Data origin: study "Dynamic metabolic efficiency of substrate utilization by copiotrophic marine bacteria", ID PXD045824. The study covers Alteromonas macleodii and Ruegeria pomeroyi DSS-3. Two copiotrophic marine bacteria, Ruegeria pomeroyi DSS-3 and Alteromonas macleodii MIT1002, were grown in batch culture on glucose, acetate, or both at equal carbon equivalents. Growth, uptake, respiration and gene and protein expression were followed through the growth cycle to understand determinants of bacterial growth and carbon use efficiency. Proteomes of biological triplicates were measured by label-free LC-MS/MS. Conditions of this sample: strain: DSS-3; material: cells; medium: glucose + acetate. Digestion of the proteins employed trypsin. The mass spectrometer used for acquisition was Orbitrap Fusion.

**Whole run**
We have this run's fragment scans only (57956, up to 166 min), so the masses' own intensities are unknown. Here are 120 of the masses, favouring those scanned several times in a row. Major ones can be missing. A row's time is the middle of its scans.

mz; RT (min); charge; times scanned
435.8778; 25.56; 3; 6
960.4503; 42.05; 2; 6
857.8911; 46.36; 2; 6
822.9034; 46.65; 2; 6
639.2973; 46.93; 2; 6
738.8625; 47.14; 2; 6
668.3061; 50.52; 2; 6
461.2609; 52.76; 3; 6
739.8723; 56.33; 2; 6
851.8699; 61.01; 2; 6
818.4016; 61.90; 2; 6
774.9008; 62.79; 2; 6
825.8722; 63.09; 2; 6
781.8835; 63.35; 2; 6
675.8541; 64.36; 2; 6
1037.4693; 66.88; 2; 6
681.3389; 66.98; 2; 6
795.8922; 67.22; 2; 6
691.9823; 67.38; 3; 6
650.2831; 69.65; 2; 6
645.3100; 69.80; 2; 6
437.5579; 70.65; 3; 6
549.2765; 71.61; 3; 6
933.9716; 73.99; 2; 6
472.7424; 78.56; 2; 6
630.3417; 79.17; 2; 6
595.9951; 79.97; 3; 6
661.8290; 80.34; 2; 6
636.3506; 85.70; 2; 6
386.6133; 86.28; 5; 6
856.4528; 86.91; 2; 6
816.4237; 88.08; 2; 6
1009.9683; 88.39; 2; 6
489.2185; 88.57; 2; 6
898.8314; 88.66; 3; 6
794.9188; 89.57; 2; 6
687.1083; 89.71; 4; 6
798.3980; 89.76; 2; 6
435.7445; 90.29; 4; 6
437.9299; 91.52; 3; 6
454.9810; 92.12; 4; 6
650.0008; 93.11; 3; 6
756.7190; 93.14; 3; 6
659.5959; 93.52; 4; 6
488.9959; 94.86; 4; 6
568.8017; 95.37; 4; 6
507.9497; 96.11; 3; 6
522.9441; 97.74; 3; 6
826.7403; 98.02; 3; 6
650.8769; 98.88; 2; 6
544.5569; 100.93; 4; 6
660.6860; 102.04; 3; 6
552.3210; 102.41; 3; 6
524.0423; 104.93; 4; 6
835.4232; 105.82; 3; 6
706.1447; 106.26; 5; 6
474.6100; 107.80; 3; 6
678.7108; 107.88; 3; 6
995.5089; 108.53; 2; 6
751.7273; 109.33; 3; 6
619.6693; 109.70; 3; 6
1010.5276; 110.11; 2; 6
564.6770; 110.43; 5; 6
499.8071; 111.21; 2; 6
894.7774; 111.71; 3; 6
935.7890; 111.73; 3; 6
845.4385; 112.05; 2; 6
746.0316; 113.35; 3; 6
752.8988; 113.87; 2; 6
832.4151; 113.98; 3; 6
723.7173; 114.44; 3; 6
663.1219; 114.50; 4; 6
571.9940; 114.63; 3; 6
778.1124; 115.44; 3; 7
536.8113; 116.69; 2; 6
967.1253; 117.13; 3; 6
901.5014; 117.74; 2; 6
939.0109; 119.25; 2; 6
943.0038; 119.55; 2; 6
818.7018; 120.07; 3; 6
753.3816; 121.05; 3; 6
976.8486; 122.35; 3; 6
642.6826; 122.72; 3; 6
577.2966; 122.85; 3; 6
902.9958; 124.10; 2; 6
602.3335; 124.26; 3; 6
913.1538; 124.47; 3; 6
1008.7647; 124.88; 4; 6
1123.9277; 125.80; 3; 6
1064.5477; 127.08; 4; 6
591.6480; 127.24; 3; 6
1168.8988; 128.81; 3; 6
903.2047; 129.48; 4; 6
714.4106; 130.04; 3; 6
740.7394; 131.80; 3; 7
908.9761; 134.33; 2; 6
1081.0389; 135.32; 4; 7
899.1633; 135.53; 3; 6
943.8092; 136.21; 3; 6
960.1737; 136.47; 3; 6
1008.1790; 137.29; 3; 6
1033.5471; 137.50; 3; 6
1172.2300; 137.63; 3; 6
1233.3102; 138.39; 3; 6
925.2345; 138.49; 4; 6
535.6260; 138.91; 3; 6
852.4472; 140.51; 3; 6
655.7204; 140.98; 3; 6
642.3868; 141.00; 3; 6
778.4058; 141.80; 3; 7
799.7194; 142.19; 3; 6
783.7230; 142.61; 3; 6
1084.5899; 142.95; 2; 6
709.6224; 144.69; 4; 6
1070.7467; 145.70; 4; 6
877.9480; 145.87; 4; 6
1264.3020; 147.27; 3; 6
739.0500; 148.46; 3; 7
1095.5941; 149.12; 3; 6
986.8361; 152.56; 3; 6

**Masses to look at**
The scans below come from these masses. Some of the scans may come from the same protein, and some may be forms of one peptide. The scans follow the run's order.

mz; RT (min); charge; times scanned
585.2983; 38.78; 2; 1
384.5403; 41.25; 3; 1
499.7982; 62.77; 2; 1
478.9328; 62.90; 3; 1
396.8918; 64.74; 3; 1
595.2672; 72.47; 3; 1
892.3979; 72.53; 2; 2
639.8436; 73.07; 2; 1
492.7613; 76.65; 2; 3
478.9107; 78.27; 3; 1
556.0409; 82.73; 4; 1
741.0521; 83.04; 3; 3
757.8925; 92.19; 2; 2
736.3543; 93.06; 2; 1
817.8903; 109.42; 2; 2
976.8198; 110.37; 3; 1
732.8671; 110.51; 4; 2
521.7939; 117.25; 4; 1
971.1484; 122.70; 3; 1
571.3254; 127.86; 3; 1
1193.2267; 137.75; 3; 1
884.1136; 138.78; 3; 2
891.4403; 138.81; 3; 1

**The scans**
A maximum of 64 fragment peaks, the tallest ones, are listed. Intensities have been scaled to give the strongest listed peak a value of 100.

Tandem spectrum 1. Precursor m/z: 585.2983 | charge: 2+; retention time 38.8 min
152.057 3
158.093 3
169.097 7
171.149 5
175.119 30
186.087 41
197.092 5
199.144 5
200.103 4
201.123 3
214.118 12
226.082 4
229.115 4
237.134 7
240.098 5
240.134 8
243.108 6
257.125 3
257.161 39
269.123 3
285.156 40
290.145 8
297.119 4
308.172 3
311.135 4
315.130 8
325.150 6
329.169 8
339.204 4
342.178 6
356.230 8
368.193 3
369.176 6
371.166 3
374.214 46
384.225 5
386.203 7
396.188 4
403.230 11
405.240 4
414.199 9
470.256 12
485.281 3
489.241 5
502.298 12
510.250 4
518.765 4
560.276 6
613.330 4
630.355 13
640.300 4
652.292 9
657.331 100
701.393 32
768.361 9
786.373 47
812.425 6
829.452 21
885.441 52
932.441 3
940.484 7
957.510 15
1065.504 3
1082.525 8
Candidate: GGAVVEPADGAAR, very strong
Protein: ABC transporter, permease protein (SPO1786, Q5LSI2)
Fragment ions: y1 = 175.119, y4 = 374.214, y5 = 489.241, y6 = 560.276, y7 = 657.331, y7²⁺ = 329.169, y8 = 786.373, y9 = 885.441, b3 = 186.087, b4 = 285.156, b5 = 384.225, y7-NH3 = 640.300, y8-H2O = 768.361, a3 = 158.093, a4 = 257.161, a5 = 356.230, int PA = 169.097, int VV-CO = 171.149, int VV = 199.144, int GAA = 200.103, int ADGA = 315.130

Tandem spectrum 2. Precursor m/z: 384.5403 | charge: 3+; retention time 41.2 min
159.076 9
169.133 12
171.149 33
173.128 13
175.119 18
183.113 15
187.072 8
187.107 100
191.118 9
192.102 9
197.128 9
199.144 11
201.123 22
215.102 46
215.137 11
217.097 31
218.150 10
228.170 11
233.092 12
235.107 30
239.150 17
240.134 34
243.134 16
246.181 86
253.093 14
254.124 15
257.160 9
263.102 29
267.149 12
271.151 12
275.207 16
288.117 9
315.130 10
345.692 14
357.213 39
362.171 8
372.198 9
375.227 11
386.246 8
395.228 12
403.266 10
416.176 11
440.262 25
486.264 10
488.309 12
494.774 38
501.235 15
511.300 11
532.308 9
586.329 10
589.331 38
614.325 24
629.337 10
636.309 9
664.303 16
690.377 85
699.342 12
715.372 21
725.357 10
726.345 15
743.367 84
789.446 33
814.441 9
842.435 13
Candidate: FDVVTGEQKK with an M+1 precursor, strong or YNRETLEVK, very weak
More than one peptide fits the precursor and some of the fragments.
Protein: 1-deoxy-D-xylulose-5-phosphate synthase (dxs, Q5LX42)
Fragment ions (first sequence): y2 = 275.207, y3 = 403.266, y4 = 532.308, y5 = 589.331, y6 = 690.377, y6²⁺ = 345.692, y7 = 789.446, y7²⁺ = 395.228, b2 = 263.102, b3 = 362.171, a2 = 235.107, int TGE = 288.117, int GEQ = 315.130, int VVTG = 357.213, int TGEQ = 416.176

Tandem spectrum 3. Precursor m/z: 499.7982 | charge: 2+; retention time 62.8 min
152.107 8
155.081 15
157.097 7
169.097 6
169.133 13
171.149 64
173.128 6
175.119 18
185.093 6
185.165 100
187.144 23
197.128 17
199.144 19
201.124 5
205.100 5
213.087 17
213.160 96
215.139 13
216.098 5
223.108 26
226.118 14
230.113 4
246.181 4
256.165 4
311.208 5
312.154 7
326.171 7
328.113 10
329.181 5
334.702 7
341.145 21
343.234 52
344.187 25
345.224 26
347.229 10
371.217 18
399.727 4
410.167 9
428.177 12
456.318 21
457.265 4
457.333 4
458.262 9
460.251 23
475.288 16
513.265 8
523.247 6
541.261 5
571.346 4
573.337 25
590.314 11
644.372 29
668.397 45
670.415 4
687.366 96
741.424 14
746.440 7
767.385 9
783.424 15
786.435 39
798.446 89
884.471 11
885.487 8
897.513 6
Candidate: LVVPDQSLK, very strong
Protein: UvrABC system protein A (uvrA, Q5LRB1)
Fragment ions: y3 = 347.229, y4 = 475.288, y5 = 590.314, y6 = 687.366, y6²⁺ = 344.187, y7 = 786.435, b2 = 213.160, y4-NH3 = 458.262, a2 = 185.165, int VPD = 312.154, int QSL = 329.181, int PDQ = 341.145, int PDQS = 428.177, int PDQSL = 541.261
Further peaks fit a co-eluting peptide: VVGPALDAVR/2 at m/z 498.80, with y1 = 175.119, b2 = 199.144, b3 = 256.165, y3 = 345.224, y4 = 460.251, y5 = 573.337, y6 = 644.372, y7 = 741.424, y8 = 798.446, y9 = 897.513

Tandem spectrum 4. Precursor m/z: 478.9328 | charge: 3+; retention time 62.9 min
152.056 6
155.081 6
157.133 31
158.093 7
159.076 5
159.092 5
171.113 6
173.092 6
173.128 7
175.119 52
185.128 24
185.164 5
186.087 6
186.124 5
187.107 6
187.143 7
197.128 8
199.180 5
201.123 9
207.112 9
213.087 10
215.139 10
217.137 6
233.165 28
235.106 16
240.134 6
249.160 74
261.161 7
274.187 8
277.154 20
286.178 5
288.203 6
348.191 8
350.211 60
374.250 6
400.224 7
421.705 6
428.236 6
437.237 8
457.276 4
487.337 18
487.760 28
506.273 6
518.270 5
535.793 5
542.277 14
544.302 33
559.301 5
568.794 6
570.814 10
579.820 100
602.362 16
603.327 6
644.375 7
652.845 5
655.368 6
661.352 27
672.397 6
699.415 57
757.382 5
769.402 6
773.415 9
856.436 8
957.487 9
Candidate: LYALTSNLNGGRR, very strong
Protein: Na(+)-translocating NADH-quinone reductase subunit A (nqrA, Q5LLJ1)
Fragment ions: y1 = 175.119, y5 = 559.301, y8²⁺ = 437.237, y9²⁺ = 487.760, y10²⁺ = 544.302, y11²⁺ = 579.820, y12²⁺ = 661.352, b2 = 277.154, b3 = 348.191, y1-NH3 = 158.093, y4-NH3 = 428.236, y5-NH3 = 542.277, y6-NH3 = 655.368, y7-NH3 = 769.402, y8-NH3 = 856.436, y9-NH3 = 957.487, y10-NH3²⁺ = 535.793, y11-H2O²⁺ = 570.814, y12-NH3²⁺ = 652.845, a2 = 249.160, int AL-CO = 157.133, int AL = 185.128, int LT-CO = 187.143, int LT-H2O = 197.128, int YA-CO = 207.112, int LT = 215.139, int YA = 235.106, int ALT = 286.178

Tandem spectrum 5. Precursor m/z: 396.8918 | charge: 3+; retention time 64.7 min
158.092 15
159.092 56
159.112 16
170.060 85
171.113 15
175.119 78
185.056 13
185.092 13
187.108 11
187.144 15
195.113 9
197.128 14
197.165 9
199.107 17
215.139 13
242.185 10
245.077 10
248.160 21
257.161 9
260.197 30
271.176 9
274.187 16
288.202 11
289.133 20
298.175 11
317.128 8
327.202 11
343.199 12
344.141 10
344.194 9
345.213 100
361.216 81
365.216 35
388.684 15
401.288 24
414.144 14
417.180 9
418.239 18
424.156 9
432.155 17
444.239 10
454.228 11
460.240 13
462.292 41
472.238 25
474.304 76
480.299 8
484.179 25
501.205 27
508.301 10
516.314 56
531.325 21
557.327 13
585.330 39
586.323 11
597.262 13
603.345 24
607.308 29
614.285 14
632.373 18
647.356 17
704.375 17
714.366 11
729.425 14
Candidate: KVDELELSVR with an M+1 precursor, strong
Protein: DNA-directed RNA polymerase subunit alpha (rpoA, Q5LW32)
Fragment ions: y1 = 175.119, y2 = 274.187, y3 = 361.216, y4 = 474.304, y5 = 603.345, b3 = 343.199, b4 = 472.238, b5 = 585.330, b6 = 714.366, y1-NH3 = 158.092, y2-NH3 = 257.161, y3-NH3 = 344.194, y5-NH3 = 586.323, b4-H2O = 454.228, a5 = 557.327
Further peaks fit a co-eluting peptide: LKMEIEDPTIKDR/4 at m/z 397.72, with b2 = 242.185, y3 = 418.239, y4 = 531.325, y5 = 632.373, y6 = 729.425

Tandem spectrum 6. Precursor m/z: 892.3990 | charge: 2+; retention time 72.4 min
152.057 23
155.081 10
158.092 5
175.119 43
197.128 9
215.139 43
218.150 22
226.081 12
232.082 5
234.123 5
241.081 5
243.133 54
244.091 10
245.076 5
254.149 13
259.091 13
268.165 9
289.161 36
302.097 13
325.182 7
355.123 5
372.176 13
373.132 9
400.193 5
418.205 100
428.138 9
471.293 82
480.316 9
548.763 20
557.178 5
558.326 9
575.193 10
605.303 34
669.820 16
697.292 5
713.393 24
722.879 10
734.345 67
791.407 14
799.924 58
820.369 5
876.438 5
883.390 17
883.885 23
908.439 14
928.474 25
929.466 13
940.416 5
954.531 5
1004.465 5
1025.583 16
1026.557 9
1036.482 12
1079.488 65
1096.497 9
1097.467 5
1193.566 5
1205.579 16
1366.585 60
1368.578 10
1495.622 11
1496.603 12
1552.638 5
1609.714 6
Candidate: GSGDEEIPFRYDEGGR, very strong
Protein: UvrABC system protein A (uvrA, Q5LRB1)
Fragment ions: y1 = 175.119, y3 = 289.161, y4 = 418.205, y9²⁺ = 548.763, y10²⁺ = 605.303, y11²⁺ = 669.820, y12²⁺ = 734.345, y14²⁺ = 820.369, b6 = 575.193, b12 = 1366.585, b13 = 1495.622, b14 = 1552.638, y1-NH3 = 158.092, y4-H2O = 400.193, y9-NH3 = 1079.488, b5-H2O = 428.138, b6-H2O = 557.178, prec-H2O²⁺ = 883.390, prec-NH3²⁺ = 883.885, int EI-CO = 215.139, int EGG-H2O = 226.081, int EE-H2O = 241.081, int EI = 243.133, int EGG = 244.091, int DE = 245.076, int EE = 259.091, int GDE = 302.097, int EEI = 372.176

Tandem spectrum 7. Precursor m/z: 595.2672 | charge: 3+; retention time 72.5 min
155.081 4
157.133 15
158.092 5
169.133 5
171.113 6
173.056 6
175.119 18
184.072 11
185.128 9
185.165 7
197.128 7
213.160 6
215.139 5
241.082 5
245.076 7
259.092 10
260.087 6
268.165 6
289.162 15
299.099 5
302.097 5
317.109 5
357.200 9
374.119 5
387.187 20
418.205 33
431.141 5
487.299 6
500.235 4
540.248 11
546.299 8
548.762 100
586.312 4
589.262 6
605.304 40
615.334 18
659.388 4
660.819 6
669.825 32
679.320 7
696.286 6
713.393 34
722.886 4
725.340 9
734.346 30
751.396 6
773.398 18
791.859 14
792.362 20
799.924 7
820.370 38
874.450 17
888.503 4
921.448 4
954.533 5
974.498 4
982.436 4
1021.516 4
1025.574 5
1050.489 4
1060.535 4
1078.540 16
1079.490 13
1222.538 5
Same neutral mass as scan 6, in a different charge state and at about the same time. Recurring here: scan 6's y1, y3, y4, y9²⁺, y10²⁺, y11²⁺, y12²⁺ and y14²⁺.
Candidate: GSGDEEIPFRYDEGGR, very strong
Protein: UvrABC system protein A (uvrA, Q5LRB1)
Fragment ions: y1 = 175.119, y3 = 289.162, y4 = 418.205, y8²⁺ = 500.235, y9²⁺ = 548.762, y10²⁺ = 605.304, y11²⁺ = 669.825, y12²⁺ = 734.346, y13²⁺ = 791.859, y14²⁺ = 820.370, b4 = 317.109, y1-NH3 = 158.092, y8-NH3 = 982.436, y9-NH3 = 1079.490, y9-NH3²⁺ = 540.248, y11-H2O²⁺ = 660.819, y12-H2O²⁺ = 725.340, b3-H2O = 184.072, b4-H2O = 299.099, prec-H2O³⁺ = 589.262, int GD = 173.056, int EE-H2O = 241.082, int DE = 245.076, int EE = 259.092, int SGD = 260.087, int GDE = 302.097, int DEE = 374.119, int GDEE = 431.141, int PFRYD = 679.320, y13²⁺+i = 792.362
Further peaks fit a co-eluting peptide: AIPGPANHAQIPELAQR/3 at m/z 594.99, with b2 = 185.128, y4 = 487.299, y6 = 713.393, y8 = 954.533, y9 = 1025.574

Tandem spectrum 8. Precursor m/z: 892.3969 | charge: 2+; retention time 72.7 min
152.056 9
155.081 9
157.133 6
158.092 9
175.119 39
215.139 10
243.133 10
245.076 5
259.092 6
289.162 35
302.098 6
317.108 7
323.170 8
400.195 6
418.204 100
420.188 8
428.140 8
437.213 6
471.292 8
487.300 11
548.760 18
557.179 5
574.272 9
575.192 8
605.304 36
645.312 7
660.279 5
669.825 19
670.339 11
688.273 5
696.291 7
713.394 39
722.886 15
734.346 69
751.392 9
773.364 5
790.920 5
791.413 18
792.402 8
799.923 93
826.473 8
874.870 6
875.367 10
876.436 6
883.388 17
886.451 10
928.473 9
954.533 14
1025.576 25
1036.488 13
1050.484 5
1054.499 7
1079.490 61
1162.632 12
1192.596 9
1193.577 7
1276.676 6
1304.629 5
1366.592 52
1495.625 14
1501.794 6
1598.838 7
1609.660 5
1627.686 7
Same neutral mass as scan 7, in a different charge state and at about the same time. The peaks in common include that scan's b4, y1, y3, y4, y9²⁺, y10²⁺, y11²⁺ and y12²⁺.
Candidate: GSGDEEIPFRYDEGGR, very strong
Protein: UvrABC system protein A (uvrA, Q5LRB1)
Fragment ions: y1 = 175.119, y3 = 289.162, y4 = 418.204, y6 = 696.291, y9²⁺ = 548.760, y10²⁺ = 605.304, y11²⁺ = 669.825, y12²⁺ = 734.346, b4 = 317.108, b6 = 575.192, b7 = 688.273, b12 = 1366.592, b13 = 1495.625, b15 = 1609.660, y1-NH3 = 158.092, y4-H2O = 400.195, y9-NH3 = 1079.490, b5-H2O = 428.140, b6-H2O = 557.179, a7 = 660.279, prec-H2O²⁺ = 883.388, int EI-CO = 215.139, int EI = 243.133, int DE = 245.076, int EE = 259.092, int GDE = 302.098

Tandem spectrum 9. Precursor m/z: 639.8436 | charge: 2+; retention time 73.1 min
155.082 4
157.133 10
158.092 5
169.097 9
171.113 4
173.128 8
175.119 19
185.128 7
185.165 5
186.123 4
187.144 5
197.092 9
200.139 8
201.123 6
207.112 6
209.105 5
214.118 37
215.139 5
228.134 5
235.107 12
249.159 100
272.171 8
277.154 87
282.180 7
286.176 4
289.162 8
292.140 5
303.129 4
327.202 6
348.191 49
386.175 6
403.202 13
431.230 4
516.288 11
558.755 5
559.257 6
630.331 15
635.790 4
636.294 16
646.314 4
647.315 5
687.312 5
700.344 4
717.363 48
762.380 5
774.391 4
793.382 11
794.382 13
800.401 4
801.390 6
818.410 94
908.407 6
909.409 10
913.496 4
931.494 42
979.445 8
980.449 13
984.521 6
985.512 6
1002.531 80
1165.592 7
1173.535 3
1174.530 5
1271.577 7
Compared with scan 4, the neutral mass is about 156.10 Da lighter. Recurring here: that scan's b2, b3 and y1. Shifted by that mass: scan 4's y5 to 403.202 (y4 here).
Candidate: LYALTSNLNGGR, very strong
Protein: Na(+)-translocating NADH-quinone reductase subunit A (nqrA, Q5LLJ1)
Fragment ions: y1 = 175.119, y3 = 289.162, y4 = 403.202, y5 = 516.288, y6 = 630.331, y7 = 717.363, y8 = 818.410, y9 = 931.494, y10 = 1002.531, y11 = 1165.592, b2 = 277.154, b3 = 348.191, y1-NH3 = 158.092, y4-NH3 = 386.175, y8-H2O = 800.401, y8-NH3 = 801.390, y10-H2O = 984.521, y10-NH3 = 985.512, a2 = 249.159, int AL-CO = 157.133, int AL = 185.128, int LT-CO = 187.144, int NL-CO = 200.139, int YA-CO = 207.112, int LT = 215.139, int NL = 228.134, int YA = 235.107, int ALT = 286.176, int TSN = 303.129

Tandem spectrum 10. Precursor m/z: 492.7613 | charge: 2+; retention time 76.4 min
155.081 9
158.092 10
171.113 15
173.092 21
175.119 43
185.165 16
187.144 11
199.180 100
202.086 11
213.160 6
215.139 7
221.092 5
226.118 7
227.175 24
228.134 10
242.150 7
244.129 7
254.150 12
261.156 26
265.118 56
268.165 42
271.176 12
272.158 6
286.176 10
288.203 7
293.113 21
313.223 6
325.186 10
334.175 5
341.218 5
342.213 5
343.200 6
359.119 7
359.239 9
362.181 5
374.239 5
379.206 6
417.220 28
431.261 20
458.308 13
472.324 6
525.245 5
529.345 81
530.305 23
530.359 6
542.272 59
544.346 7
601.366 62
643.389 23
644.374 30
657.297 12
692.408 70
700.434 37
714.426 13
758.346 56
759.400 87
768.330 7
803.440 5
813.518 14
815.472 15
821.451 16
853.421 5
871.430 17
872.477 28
Candidate: YEYGLALR, very strong
Protein: Na(+)-translocating NADH-quinone reductase subunit A (nqrA, Q5LLJ1)
Fragment ions: y1 = 175.119, y2 = 288.203, y3 = 359.239, y4 = 472.324, y5 = 529.345, y6 = 692.408, y7 = 821.451, b2 = 293.113, y1-NH3 = 158.092, y2-NH3 = 271.176, y3-NH3 = 342.213, y7-H2O = 803.440, a2 = 265.118, int GLA = 242.150, int YGL = 334.175
Further peaks fit a co-eluting peptide: ILTDYGFR/2 at m/z 492.76, with b2 = 227.175, y3 = 379.206, y4 = 542.272, y5 = 657.297, y6 = 758.346, y7 = 871.430

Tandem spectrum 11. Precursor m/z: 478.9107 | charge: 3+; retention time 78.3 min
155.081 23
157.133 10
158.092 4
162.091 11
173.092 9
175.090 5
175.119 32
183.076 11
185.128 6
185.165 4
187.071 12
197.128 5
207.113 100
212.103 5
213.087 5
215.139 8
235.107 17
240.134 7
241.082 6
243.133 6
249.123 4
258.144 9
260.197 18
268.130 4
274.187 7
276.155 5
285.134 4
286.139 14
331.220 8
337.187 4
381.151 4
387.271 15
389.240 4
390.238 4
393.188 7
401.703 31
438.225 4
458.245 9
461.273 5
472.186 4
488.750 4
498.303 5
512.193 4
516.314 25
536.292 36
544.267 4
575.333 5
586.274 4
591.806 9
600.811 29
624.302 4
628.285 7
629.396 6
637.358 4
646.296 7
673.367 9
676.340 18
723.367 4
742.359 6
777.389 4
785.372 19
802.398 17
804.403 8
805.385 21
Candidate: SFEGVIPNMERR, very strong
Protein: UvrABC system protein A (uvrA, Q5LRB1)
Fragment ions: y1 = 175.119, y2 = 331.220, y6 = 802.398, y6²⁺ = 401.703, y7²⁺ = 458.245, y9²⁺ = 536.292, y10²⁺ = 600.811, b2 = 235.107, y1-NH3 = 158.092, y6-NH3 = 785.372, y6-NH3²⁺ = 393.188, y10-H2O²⁺ = 591.806, a2 = 207.113, int EG = 187.071, int PN = 212.103, int EGV-H2O = 268.130, int EGV = 286.139, int PNME = 472.186, int PNMER = 628.285

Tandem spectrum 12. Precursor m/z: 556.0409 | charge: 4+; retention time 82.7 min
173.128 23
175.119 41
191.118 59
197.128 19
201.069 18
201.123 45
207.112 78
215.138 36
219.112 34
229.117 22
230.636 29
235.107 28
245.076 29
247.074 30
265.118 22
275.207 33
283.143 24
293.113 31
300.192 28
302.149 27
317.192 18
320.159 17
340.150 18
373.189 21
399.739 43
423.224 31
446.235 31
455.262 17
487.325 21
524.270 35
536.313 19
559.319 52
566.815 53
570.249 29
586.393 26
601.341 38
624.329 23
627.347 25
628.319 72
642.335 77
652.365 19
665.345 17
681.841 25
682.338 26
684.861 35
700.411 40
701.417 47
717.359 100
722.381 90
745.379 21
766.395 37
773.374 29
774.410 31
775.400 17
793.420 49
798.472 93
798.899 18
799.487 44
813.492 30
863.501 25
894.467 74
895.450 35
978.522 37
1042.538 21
Candidate: VKVDGQFYELDEPPTLDKK, strong
Protein: UvrABC system protein A (uvrA, Q5LRB1)
Fragment ions: y2 = 275.207, y6 = 701.417, y7 = 798.472, y7²⁺ = 399.739, y9 = 1042.538, b6 = 627.347, b7 = 774.410

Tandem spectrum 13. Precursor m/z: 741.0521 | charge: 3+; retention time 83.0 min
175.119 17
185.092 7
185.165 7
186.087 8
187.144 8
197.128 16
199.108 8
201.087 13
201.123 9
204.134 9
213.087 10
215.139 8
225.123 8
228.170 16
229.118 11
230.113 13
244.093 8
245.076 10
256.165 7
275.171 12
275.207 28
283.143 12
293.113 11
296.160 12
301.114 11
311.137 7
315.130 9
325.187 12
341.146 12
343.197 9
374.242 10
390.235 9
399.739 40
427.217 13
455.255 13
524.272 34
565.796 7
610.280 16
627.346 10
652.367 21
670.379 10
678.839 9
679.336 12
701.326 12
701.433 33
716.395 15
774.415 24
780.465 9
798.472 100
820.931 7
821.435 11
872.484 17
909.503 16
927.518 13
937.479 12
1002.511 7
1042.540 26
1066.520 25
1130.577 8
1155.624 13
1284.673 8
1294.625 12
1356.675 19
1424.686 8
Same neutral mass as scan 12, at another charge and at about the same time. The peaks in common include that scan's b6, b7, y2, y7, y7²⁺ and y9.
Candidate: VKVDGQFYELDEPPTLDKK, very strong
Protein: UvrABC system protein A (uvrA, Q5LRB1)
Fragment ions: y2 = 275.207, y3 = 390.235, y7 = 798.472, y7²⁺ = 399.739, y8 = 927.518, y9 = 1042.540, y10 = 1155.624, y11 = 1284.673, b2 = 228.170, b6 = 627.346, b7 = 774.415, b8 = 937.479, b9 = 1066.520, b11 = 1294.625, y7-H2O = 780.465, y8-H2O = 909.503, y8-H2O²⁺ = 455.255, int GQ = 186.087, int TL-CO = 187.144, int TL-H2O = 197.128, int PT = 199.108, int LD-CO = 201.123, int TL = 215.139, int LD = 229.118, int DE = 245.076, int FY-CO = 283.143, int YE = 293.113, int PPT = 296.160, int DGQ = 301.114, int FY = 311.137, int KVD = 343.197, int PTLD = 427.217, int PPTLD = 524.272, int PPTLDK = 652.367

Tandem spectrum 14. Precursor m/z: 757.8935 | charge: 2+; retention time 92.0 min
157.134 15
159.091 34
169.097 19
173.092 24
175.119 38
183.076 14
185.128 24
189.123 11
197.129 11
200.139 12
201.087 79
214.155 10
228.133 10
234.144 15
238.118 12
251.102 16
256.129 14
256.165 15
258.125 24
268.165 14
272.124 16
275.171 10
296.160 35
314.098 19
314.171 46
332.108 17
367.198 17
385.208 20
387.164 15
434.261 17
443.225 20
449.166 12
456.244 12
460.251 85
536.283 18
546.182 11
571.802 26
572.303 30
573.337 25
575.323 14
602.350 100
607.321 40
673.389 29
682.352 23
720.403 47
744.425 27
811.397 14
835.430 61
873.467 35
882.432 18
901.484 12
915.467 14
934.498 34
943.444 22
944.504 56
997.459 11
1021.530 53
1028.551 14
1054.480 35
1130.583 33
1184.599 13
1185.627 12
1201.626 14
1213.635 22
Candidate: EALAWAEAAPASLSK, very strong
Protein: UvrABC system protein A (uvrA, Q5LRB1)
Fragment ions: y2 = 234.144, y4 = 434.261, y6 = 602.350, y7 = 673.389, y8 = 744.425, y9 = 873.467, y10 = 944.504, y11 = 1130.583, y12 = 1201.626, b2 = 201.087, b3 = 314.171, b4 = 385.208, y12-NH3 = 1184.599, b2-H2O = 183.076, b3-H2O = 296.160, b4-H2O = 367.198, a2 = 173.092, int PAS-H2O = 238.118, int PAS = 256.129, int AEA = 272.124, int WAE = 387.164, int PASLS = 456.244, imm. W = 159.091
Further peaks fit a co-eluting peptide: AAIM(+15.99)RPSATLNAIIG/2 at m/z 757.92, with y2 = 189.123, b3 = 256.165, b9 = 915.467, b10 = 1028.551, b12 = 1213.635

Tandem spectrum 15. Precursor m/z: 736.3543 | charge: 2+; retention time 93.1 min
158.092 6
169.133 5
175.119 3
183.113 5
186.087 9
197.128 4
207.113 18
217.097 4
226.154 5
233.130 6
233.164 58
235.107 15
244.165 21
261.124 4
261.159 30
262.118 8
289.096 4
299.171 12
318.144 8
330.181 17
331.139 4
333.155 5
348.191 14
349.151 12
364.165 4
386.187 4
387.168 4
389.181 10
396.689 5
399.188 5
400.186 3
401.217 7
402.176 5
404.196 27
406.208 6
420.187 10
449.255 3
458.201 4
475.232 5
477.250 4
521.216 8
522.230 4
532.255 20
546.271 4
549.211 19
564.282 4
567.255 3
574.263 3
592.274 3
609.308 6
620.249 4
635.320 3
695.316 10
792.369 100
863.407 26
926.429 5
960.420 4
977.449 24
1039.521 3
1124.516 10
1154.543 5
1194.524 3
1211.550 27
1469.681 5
Candidate: LFSFNAPYGAC(+57.02)PK, very strong
Protein: UvrABC system protein A (uvrA, Q5LRB1)
Fragment ions: y2 = 244.165, y3 = 404.196, y4 = 475.232, y5 = 532.255, y6 = 695.316, y7 = 792.369, y7²⁺ = 396.689, y8 = 863.407, y9 = 977.449, y10 = 1124.516, y11 = 1211.550, b2 = 261.159, b3 = 348.191, b5 = 609.308, y2-H2O = 226.154, y3-H2O = 386.187, y3-NH3 = 387.168, y4-NH3 = 458.201, y9-NH3 = 960.420, y11-NH3 = 1194.524, b3-H2O = 330.181, b4-H2O = 477.250, b5-NH3 = 592.274, a2 = 233.164, int NA-CO = 158.092, int NA = 186.087, int FS-CO = 207.113, int FS-H2O = 217.097, int PY-CO = 233.130, int FS = 235.107, int PY = 261.124, int FN = 262.118, int GAC(+57.02) = 289.096, int PYG = 318.144, int SFN-H2O = 331.139, int FNA = 333.155, int SFN = 349.151, int APYG = 389.181, int SFNA = 420.187, int PYGAC(+57.02) = 549.211

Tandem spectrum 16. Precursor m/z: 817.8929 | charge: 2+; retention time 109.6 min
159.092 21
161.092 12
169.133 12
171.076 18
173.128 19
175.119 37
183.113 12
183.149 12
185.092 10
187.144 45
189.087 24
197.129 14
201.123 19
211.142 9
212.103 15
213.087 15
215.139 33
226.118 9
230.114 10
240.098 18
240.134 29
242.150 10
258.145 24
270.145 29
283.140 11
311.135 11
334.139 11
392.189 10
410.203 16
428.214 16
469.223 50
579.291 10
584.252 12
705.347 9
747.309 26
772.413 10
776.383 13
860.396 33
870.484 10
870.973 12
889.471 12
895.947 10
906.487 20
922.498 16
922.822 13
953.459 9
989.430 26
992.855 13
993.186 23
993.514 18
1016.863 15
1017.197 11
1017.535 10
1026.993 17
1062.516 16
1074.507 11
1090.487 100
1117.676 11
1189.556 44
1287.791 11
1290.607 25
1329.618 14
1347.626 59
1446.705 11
Candidate: STVGTVTEIYDYMR, very strong
Protein: UvrABC system protein A (uvrA, Q5LRB1)
Fragment ions: y1 = 175.119, y3 = 469.223, y4 = 584.252, y5 = 747.309, y6 = 860.396, y7 = 989.430, y8 = 1090.487, y9 = 1189.556, y10 = 1290.607, y11 = 1347.626, y12 = 1446.705, b2 = 189.087, b12 = 1329.618, b2-H2O = 171.076, b3-H2O = 270.145, b5-H2O = 428.214, a2 = 161.092, int TV-CO = 173.128, int TV-H2O = 183.113, int TV = 201.123, int TVG-H2O = 240.134, int TVG = 258.145

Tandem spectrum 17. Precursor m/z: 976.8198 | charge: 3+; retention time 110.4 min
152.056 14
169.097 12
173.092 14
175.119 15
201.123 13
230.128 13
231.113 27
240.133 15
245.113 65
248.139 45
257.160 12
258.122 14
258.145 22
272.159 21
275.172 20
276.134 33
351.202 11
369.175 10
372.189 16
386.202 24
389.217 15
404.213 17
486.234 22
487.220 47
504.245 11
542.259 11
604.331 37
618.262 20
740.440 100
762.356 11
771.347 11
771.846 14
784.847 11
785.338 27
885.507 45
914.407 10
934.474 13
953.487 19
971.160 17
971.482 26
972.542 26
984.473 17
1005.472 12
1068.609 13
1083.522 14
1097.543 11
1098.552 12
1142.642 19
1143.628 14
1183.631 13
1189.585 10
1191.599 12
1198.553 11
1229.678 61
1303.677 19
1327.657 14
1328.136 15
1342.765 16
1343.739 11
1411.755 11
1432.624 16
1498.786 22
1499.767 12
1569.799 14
Candidate: QFLDMMEKPDVDHISGLSPAISIEQK, strong
Protein: UvrABC system protein A (uvrA, Q5LRB1)
Fragment ions: y2 = 275.172, y3 = 404.213, y5 = 604.331, y8 = 885.507, y9 = 972.542, y11 = 1142.642, y12 = 1229.678, y13 = 1342.765, y18²⁺ = 953.487, b2 = 276.134, b3 = 389.217, b4 = 504.245, b24²⁺ = 1327.657, y2-H2O = 257.160, y2-NH3 = 258.145, y3-H2O = 386.202, y10-NH3 = 1068.609, b2-H2O = 258.122, b3-NH3 = 372.189, b4-H2O = 486.234, b4-NH3 = 487.220, b5-NH3 = 618.262, b12-NH3 = 1432.624, b13-H2O²⁺ = 784.847, b13-NH3²⁺ = 785.338, a2 = 248.139, prec-NH3³⁺ = 971.160, int PA = 169.097, int IS = 201.123
Further peaks fit a co-eluting peptide: TAVLASDLDQSIPGLAINR/2 at m/z 977.53, with b2 = 173.092, y1 = 175.119, b3 = 272.159, y7 = 740.440, y13 = 1411.755, y14 = 1498.786

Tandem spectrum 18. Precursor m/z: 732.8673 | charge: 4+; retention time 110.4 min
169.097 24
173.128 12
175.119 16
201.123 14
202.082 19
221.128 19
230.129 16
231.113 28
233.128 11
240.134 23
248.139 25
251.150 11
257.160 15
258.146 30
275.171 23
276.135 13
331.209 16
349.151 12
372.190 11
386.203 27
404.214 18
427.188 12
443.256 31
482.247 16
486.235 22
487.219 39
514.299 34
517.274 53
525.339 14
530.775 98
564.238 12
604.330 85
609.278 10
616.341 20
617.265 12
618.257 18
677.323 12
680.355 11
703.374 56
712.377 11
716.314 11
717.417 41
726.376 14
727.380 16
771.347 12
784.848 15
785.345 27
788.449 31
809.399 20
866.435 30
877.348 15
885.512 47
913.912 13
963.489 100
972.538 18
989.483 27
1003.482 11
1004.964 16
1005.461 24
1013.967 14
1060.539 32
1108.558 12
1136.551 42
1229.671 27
Same neutral mass as scan 17, in a different charge state and at about the same time. The peaks in common include scan 17's b2, y2, y3, y5, y8, y9 and y12.
Candidate: QFLDMMEKPDVDHISGLSPAISIEQK, strong
Protein: UvrABC system protein A (uvrA, Q5LRB1)
Fragment ions: y2 = 275.171, y3 = 404.214, y5 = 604.330, y6 = 717.417, y7 = 788.449, y8 = 885.512, y8²⁺ = 443.256, y9 = 972.538, y12 = 1229.671, b2 = 276.135, y2-H2O = 257.160, y2-NH3 = 258.146, y3-H2O = 386.203, b3-NH3 = 372.190, b4-H2O = 486.235, b4-NH3 = 487.219, b5-NH3 = 618.257, b8-H2O = 1005.461, b12-H2O²⁺ = 716.314, b13-H2O²⁺ = 784.848, b13-NH3²⁺ = 785.345, b16-NH3²⁺ = 913.912, b18-NH3²⁺ = 1013.967, a2 = 248.139, int PA = 169.097, int IS-CO = 173.128, int IS = 201.123, int HI = 251.150, int PDVDH = 564.238, int PDVDHI = 677.323
Further peaks fit a co-eluting peptide: SNFLLHYNFPPYSVGEVGR/3 at m/z 732.70, with y1 = 175.119, b2 = 202.082, y3 = 331.209, b3 = 349.151, y5 = 517.274, y6 = 616.341, y7 = 703.374, b6 = 712.377, y8 = 866.435, y9 = 963.489, b8 = 989.483, y10 = 1060.539, b9 = 1136.551

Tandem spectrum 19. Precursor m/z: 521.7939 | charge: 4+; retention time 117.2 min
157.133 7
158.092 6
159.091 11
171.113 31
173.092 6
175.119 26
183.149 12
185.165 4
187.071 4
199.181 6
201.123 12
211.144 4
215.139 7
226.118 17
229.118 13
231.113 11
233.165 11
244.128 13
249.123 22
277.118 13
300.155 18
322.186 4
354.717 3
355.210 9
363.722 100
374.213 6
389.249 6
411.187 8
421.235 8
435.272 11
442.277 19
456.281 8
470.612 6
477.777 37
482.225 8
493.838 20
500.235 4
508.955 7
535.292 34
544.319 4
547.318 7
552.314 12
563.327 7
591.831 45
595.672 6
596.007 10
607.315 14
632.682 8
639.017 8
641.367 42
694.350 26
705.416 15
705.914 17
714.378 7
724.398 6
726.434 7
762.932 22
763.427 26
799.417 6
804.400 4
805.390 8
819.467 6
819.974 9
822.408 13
Candidate: GLEFLDKVIDIDQRPIGR, very strong
Protein: UvrABC system protein A (uvrA, Q5LRB1)
Fragment ions: y1 = 175.119, y4 = 442.277, y6 = 726.434, y6²⁺ = 363.722, y7²⁺ = 421.235, y8²⁺ = 477.777, y9²⁺ = 535.292, y10²⁺ = 591.831, y11²⁺ = 641.367, y12²⁺ = 705.416, y12³⁺ = 470.612, y13²⁺ = 762.932, y13³⁺ = 508.955, y14²⁺ = 819.467, y15³⁺ = 595.672, b2 = 171.113, b3 = 300.155, y1-NH3 = 158.092, y6-NH3²⁺ = 355.210, int PI-CO = 183.149, int LD-CO = 201.123, int PI = 211.144, int LD = 229.118, int DK = 244.128, int EF-CO = 249.123, int EF = 277.118, int LDKV = 456.281, y15³⁺+i = 596.007, y12²⁺+i = 705.914, y13²⁺+i = 763.427, y14²⁺+i = 819.974

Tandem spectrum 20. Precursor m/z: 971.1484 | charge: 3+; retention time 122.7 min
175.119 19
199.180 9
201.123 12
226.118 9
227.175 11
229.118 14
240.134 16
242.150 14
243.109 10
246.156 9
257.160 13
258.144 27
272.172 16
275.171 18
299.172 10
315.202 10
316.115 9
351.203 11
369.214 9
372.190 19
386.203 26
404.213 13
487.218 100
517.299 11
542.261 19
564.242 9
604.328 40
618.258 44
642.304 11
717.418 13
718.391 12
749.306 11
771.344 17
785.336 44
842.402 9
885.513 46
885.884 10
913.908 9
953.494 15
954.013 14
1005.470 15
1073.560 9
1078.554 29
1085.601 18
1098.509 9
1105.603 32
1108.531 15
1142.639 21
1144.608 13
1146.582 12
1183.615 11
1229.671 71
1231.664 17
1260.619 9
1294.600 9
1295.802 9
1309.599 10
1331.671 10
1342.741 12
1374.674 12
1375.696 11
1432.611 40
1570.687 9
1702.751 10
Relative to scan 17, the neutral mass is about 17.01 Da lighter. Shared peaks include scan 17's y2, y3, y5, y8, y11, y12, y13 and y18²⁺. Moved by the same mass: that scan's b4 to 487.218.
Candidate: (-17.03)-QFLDMMEKPDVDHISGLSPAISIEQK, very strong
Protein: UvrABC system protein A (uvrA, Q5LRB1)
Fragment ions: y2 = 275.171, y3 = 404.213, y4 = 517.299, y5 = 604.328, y6 = 717.418, y8 = 885.513, y11 = 1142.639, y12 = 1229.671, y13 = 1342.741, y18²⁺ = 953.494, b3 = 372.190, b4 = 487.218, b5 = 618.258, b6 = 749.306, b12 = 1432.611, b13²⁺ = 785.336, b16²⁺ = 913.908, y2-H2O = 257.160, y2-NH3 = 258.144, y3-H2O = 386.203, y20-NH3²⁺ = 1073.560, int IS = 201.123, int LD = 229.118, int LSPA = 369.214, int PDVDH = 564.242

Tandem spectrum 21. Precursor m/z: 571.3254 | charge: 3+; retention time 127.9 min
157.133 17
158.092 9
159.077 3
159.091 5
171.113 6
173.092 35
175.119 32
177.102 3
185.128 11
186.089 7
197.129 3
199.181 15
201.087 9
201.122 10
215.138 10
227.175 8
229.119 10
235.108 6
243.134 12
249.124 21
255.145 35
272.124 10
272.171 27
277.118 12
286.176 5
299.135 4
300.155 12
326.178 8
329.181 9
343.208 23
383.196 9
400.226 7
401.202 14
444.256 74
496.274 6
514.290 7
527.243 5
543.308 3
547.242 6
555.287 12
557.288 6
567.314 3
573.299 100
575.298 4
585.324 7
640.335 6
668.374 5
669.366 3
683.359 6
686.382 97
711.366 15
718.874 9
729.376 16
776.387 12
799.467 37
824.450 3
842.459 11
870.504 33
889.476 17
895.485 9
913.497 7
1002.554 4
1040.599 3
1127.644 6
Candidate: TALDLASGIAILETAPR, very strong
Protein: UvrABC system protein A (uvrA, Q5LRB1)
Fragment ions: y1 = 175.119, y2 = 272.171, y3 = 343.208, y4 = 444.256, y5 = 573.299, y6 = 686.382, y7 = 799.467, y8 = 870.504, y11 = 1127.644, b2 = 173.092, b3 = 286.176, b4 = 401.202, b5 = 514.290, b6 = 585.324, b8 = 729.376, b9 = 842.459, b10 = 913.497, y1-NH3 = 158.092, y2-NH3 = 255.145, y3-NH3 = 326.178, y5-H2O = 555.287, y6-H2O = 668.374, b4-H2O = 383.196, b5-H2O = 496.274, b6-H2O = 567.314, b8-H2O = 711.366, b9-H2O = 824.450, b10-H2O = 895.485, int AL-CO = 157.133, int AS = 159.077, int GI = 171.113, int AL = 185.128, int IL-CO = 199.181, int LD-CO = 201.122, int LE-CO = 215.138, int IL = 227.175, int LD = 229.119, int LE = 243.134, int ALD = 300.155, int LASG = 329.181

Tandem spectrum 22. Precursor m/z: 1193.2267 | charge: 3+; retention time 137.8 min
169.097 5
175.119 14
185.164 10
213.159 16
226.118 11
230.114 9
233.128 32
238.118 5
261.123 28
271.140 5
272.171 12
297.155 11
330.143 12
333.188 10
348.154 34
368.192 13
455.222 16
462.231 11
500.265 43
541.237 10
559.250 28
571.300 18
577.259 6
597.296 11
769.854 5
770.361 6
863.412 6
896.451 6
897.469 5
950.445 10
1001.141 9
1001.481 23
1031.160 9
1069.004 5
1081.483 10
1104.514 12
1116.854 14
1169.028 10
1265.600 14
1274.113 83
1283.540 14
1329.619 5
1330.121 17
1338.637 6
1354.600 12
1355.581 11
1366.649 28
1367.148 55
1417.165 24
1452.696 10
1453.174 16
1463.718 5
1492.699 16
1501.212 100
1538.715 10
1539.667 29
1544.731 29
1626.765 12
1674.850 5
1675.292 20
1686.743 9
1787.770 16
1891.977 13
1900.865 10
Candidate: AGTPYSPATGQPIEAQQVQDMVDRIMAMEEGTR, strong
Protein: UvrABC system protein A (uvrA, Q5LRB1)
Fragment ions: y1 = 175.119, y3 = 333.188, y4 = 462.231, y10²⁺ = 597.296, y13 = 1538.715, y13²⁺ = 769.854, y18²⁺ = 1069.004, y19²⁺ = 1104.514, y20²⁺ = 1169.028, y22²⁺ = 1274.113, y24²⁺ = 1366.649, y25²⁺ = 1417.165, y26²⁺ = 1452.696, y27²⁺ = 1501.212, y28²⁺ = 1544.731, y30³⁺ = 1116.854, b3 = 230.114, b6 = 577.259, y22-NH3²⁺ = 1265.600, y23-NH3²⁺ = 1329.619, y27-NH3²⁺ = 1492.699, b6-H2O = 559.250, int PA = 169.097, int QP = 226.118, int PY-CO = 233.128, int PY = 261.123, int PYS-H2O = 330.143, int PYS = 348.154, int PATGQ = 455.222, y13²⁺+i = 770.361, y24²⁺+i = 1367.148

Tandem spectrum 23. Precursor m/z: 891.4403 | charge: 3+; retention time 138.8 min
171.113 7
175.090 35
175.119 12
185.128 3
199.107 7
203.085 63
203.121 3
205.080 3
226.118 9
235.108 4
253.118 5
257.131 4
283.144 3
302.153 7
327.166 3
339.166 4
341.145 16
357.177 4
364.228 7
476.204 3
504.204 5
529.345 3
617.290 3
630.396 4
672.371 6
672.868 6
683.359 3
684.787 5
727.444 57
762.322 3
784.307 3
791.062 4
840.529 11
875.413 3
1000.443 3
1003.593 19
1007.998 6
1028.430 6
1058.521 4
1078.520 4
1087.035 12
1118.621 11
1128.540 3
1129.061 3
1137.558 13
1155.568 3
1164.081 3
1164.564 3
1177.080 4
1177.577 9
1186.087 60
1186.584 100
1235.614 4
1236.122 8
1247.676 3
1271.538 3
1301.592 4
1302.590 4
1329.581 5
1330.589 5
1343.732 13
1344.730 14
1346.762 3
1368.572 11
Candidate: AMVPTGTFEELMPQDYLPTQLLR with a sodium ion in place of a proton (+21.982 Da); the site is not settled, strong
Protein: Na(+)-translocating NADH-quinone reductase subunit A (nqrA, Q5LLJ1)
Fragment ions: y1 = 175.119, y4 = 529.345, y5 = 630.396, y6 = 727.444, y6²⁺ = 364.228, y7 = 840.529, y8 = 1003.593, y9 = 1118.621, y11 = 1343.732, y11²⁺ = 672.371, y16²⁺ = 1007.998, y17²⁺ = 1058.521, y18²⁺ = 1087.035, y19²⁺ = 1137.558, y20²⁺ = 1186.087, y20³⁺ = 791.062, y21²⁺ = 1235.614, b2 = 203.085, b3 = 302.153, b12 = 1329.581, y18-NH3²⁺ = 1078.520, y20-H2O²⁺ = 1177.080, y20-NH3²⁺ = 1177.577, a2 = 175.090, a12 = 1301.592, int PT-CO = 171.113, int PT = 199.107, int PQ = 226.118, int PTQ = 327.166, int PQD = 341.145, int PTGT = 357.177, int PQDYL = 617.290, y11²⁺+i = 672.868, y20²⁺+i = 1186.584, y21²⁺+i = 1236.122, a12+i = 1302.590, b12+i = 1330.589, y11+i = 1344.730

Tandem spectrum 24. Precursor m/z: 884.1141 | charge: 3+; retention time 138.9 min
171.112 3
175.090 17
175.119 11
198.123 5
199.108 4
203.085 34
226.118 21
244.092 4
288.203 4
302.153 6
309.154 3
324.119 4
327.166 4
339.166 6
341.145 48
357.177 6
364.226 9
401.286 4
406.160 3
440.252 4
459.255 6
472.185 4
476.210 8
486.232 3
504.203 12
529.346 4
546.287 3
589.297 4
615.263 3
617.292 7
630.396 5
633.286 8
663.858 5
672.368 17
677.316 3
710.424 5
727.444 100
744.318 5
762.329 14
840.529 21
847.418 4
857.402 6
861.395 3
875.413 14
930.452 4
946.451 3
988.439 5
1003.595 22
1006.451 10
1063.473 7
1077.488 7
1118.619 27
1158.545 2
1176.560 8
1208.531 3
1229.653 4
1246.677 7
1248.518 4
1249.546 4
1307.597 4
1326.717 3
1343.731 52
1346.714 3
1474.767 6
Compared with scan 23, this peptide measures about 21.98 Da lighter. The peaks in common include scan 23's y5, y6, y6²⁺, y7, y8, y9, y11 and y11²⁺. Moved by the same mass: that scan's b12 to 1307.597.
Candidate: AMVPTGTFEELMPQDYLPTQLLR, very strong
Protein: Na(+)-translocating NADH-quinone reductase subunit A (nqrA, Q5LLJ1)
Fragment ions: y1 = 175.119, y2 = 288.203, y3 = 401.286, y4 = 529.346, y5 = 630.396, y6 = 727.444, y6²⁺ = 364.226, y7 = 840.529, y8 = 1003.595, y9 = 1118.619, y10 = 1246.677, y11 = 1343.731, y11²⁺ = 672.368, y12 = 1474.767, b2 = 203.085, b3 = 302.153, b10 = 1063.473, b11 = 1176.560, b12 = 1307.597, y6-NH3 = 710.424, y10-NH3 = 1229.653, y11-NH3²⁺ = 663.858, b11-H2O = 1158.545, a2 = 175.090, int PT-CO = 171.112, int PQ-CO = 198.123, int PT = 199.108, int PQ = 226.118, int QD = 244.092, int PTQ-H2O = 309.154, int PTQ = 327.166, int PQD = 341.145, int PTGT = 357.177, int FEE = 406.160, int LPTQ = 440.252, int MPQD = 472.185, int PQDYL = 617.292, int PTGTFE = 633.286

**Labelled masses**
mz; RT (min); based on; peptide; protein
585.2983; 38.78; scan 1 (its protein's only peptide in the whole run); GGAVVEPADGAAR; ABC transporter, permease protein (Q5LSI2) (rests on one peptide)
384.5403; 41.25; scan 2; FDVVTGEQKK with an M+1 precursor; dxs
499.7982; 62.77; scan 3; LVVPDQSLK; uvrA
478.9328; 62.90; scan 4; LYALTSNLNGGRR; nqrA
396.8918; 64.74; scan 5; KVDELELSVR with an M+1 precursor; rpoA
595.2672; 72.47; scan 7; GSGDEEIPFRYDEGGR; uvrA
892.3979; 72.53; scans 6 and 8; GSGDEEIPFRYDEGGR; uvrA
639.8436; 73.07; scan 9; LYALTSNLNGGR; nqrA
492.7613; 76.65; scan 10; YEYGLALR; nqrA
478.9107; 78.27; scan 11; SFEGVIPNMERR; uvrA
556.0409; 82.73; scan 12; VKVDGQFYELDEPPTLDKK; uvrA
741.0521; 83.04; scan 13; VKVDGQFYELDEPPTLDKK; uvrA
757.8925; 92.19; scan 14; EALAWAEAAPASLSK; uvrA
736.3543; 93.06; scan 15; LFSFNAPYGAC(+57.02)PK; uvrA
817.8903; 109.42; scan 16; STVGTVTEIYDYMR; uvrA
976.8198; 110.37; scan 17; QFLDMMEKPDVDHISGLSPAISIEQK; uvrA
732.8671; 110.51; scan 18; QFLDMMEKPDVDHISGLSPAISIEQK; uvrA
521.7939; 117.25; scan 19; GLEFLDKVIDIDQRPIGR; uvrA
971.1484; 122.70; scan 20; (-17.03)-QFLDMMEKPDVDHISGLSPAISIEQK; uvrA
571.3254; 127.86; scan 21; TALDLASGIAILETAPR; uvrA
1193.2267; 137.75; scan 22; AGTPYSPATGQPIEAQQVQDMVDRIMAMEEGTR; uvrA
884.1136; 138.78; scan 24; AMVPTGTFEELMPQDYLPTQLLR; nqrA
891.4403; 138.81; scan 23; AMVPTGTFEELMPQDYLPTQLLR with a sodium ion in place of a proton (+21.982 Da); the site is not settled; nqrA

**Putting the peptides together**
- Scans 3, 6, 7, 8, 11, 12, 13, 14, 15, 16, 17, 18, 19, 20, 21 and 22: 11 peptides of UvrABC system protein A (uvrA, Q5LRB1). These scans cover residues 66-91, 99-112, 118-150, 180-198, 226-242, 290-302, 316-324, 374-389, 396-407, 461-475 and 701-718 of its 971 residues.
- Scans 4, 9, 10, 23 and 24: 4 peptides of Na(+)-translocating NADH-quinone reductase subunit A (nqrA, Q5LLJ1). These scans cover residues 361-396 and 430-437 of its 447 residues.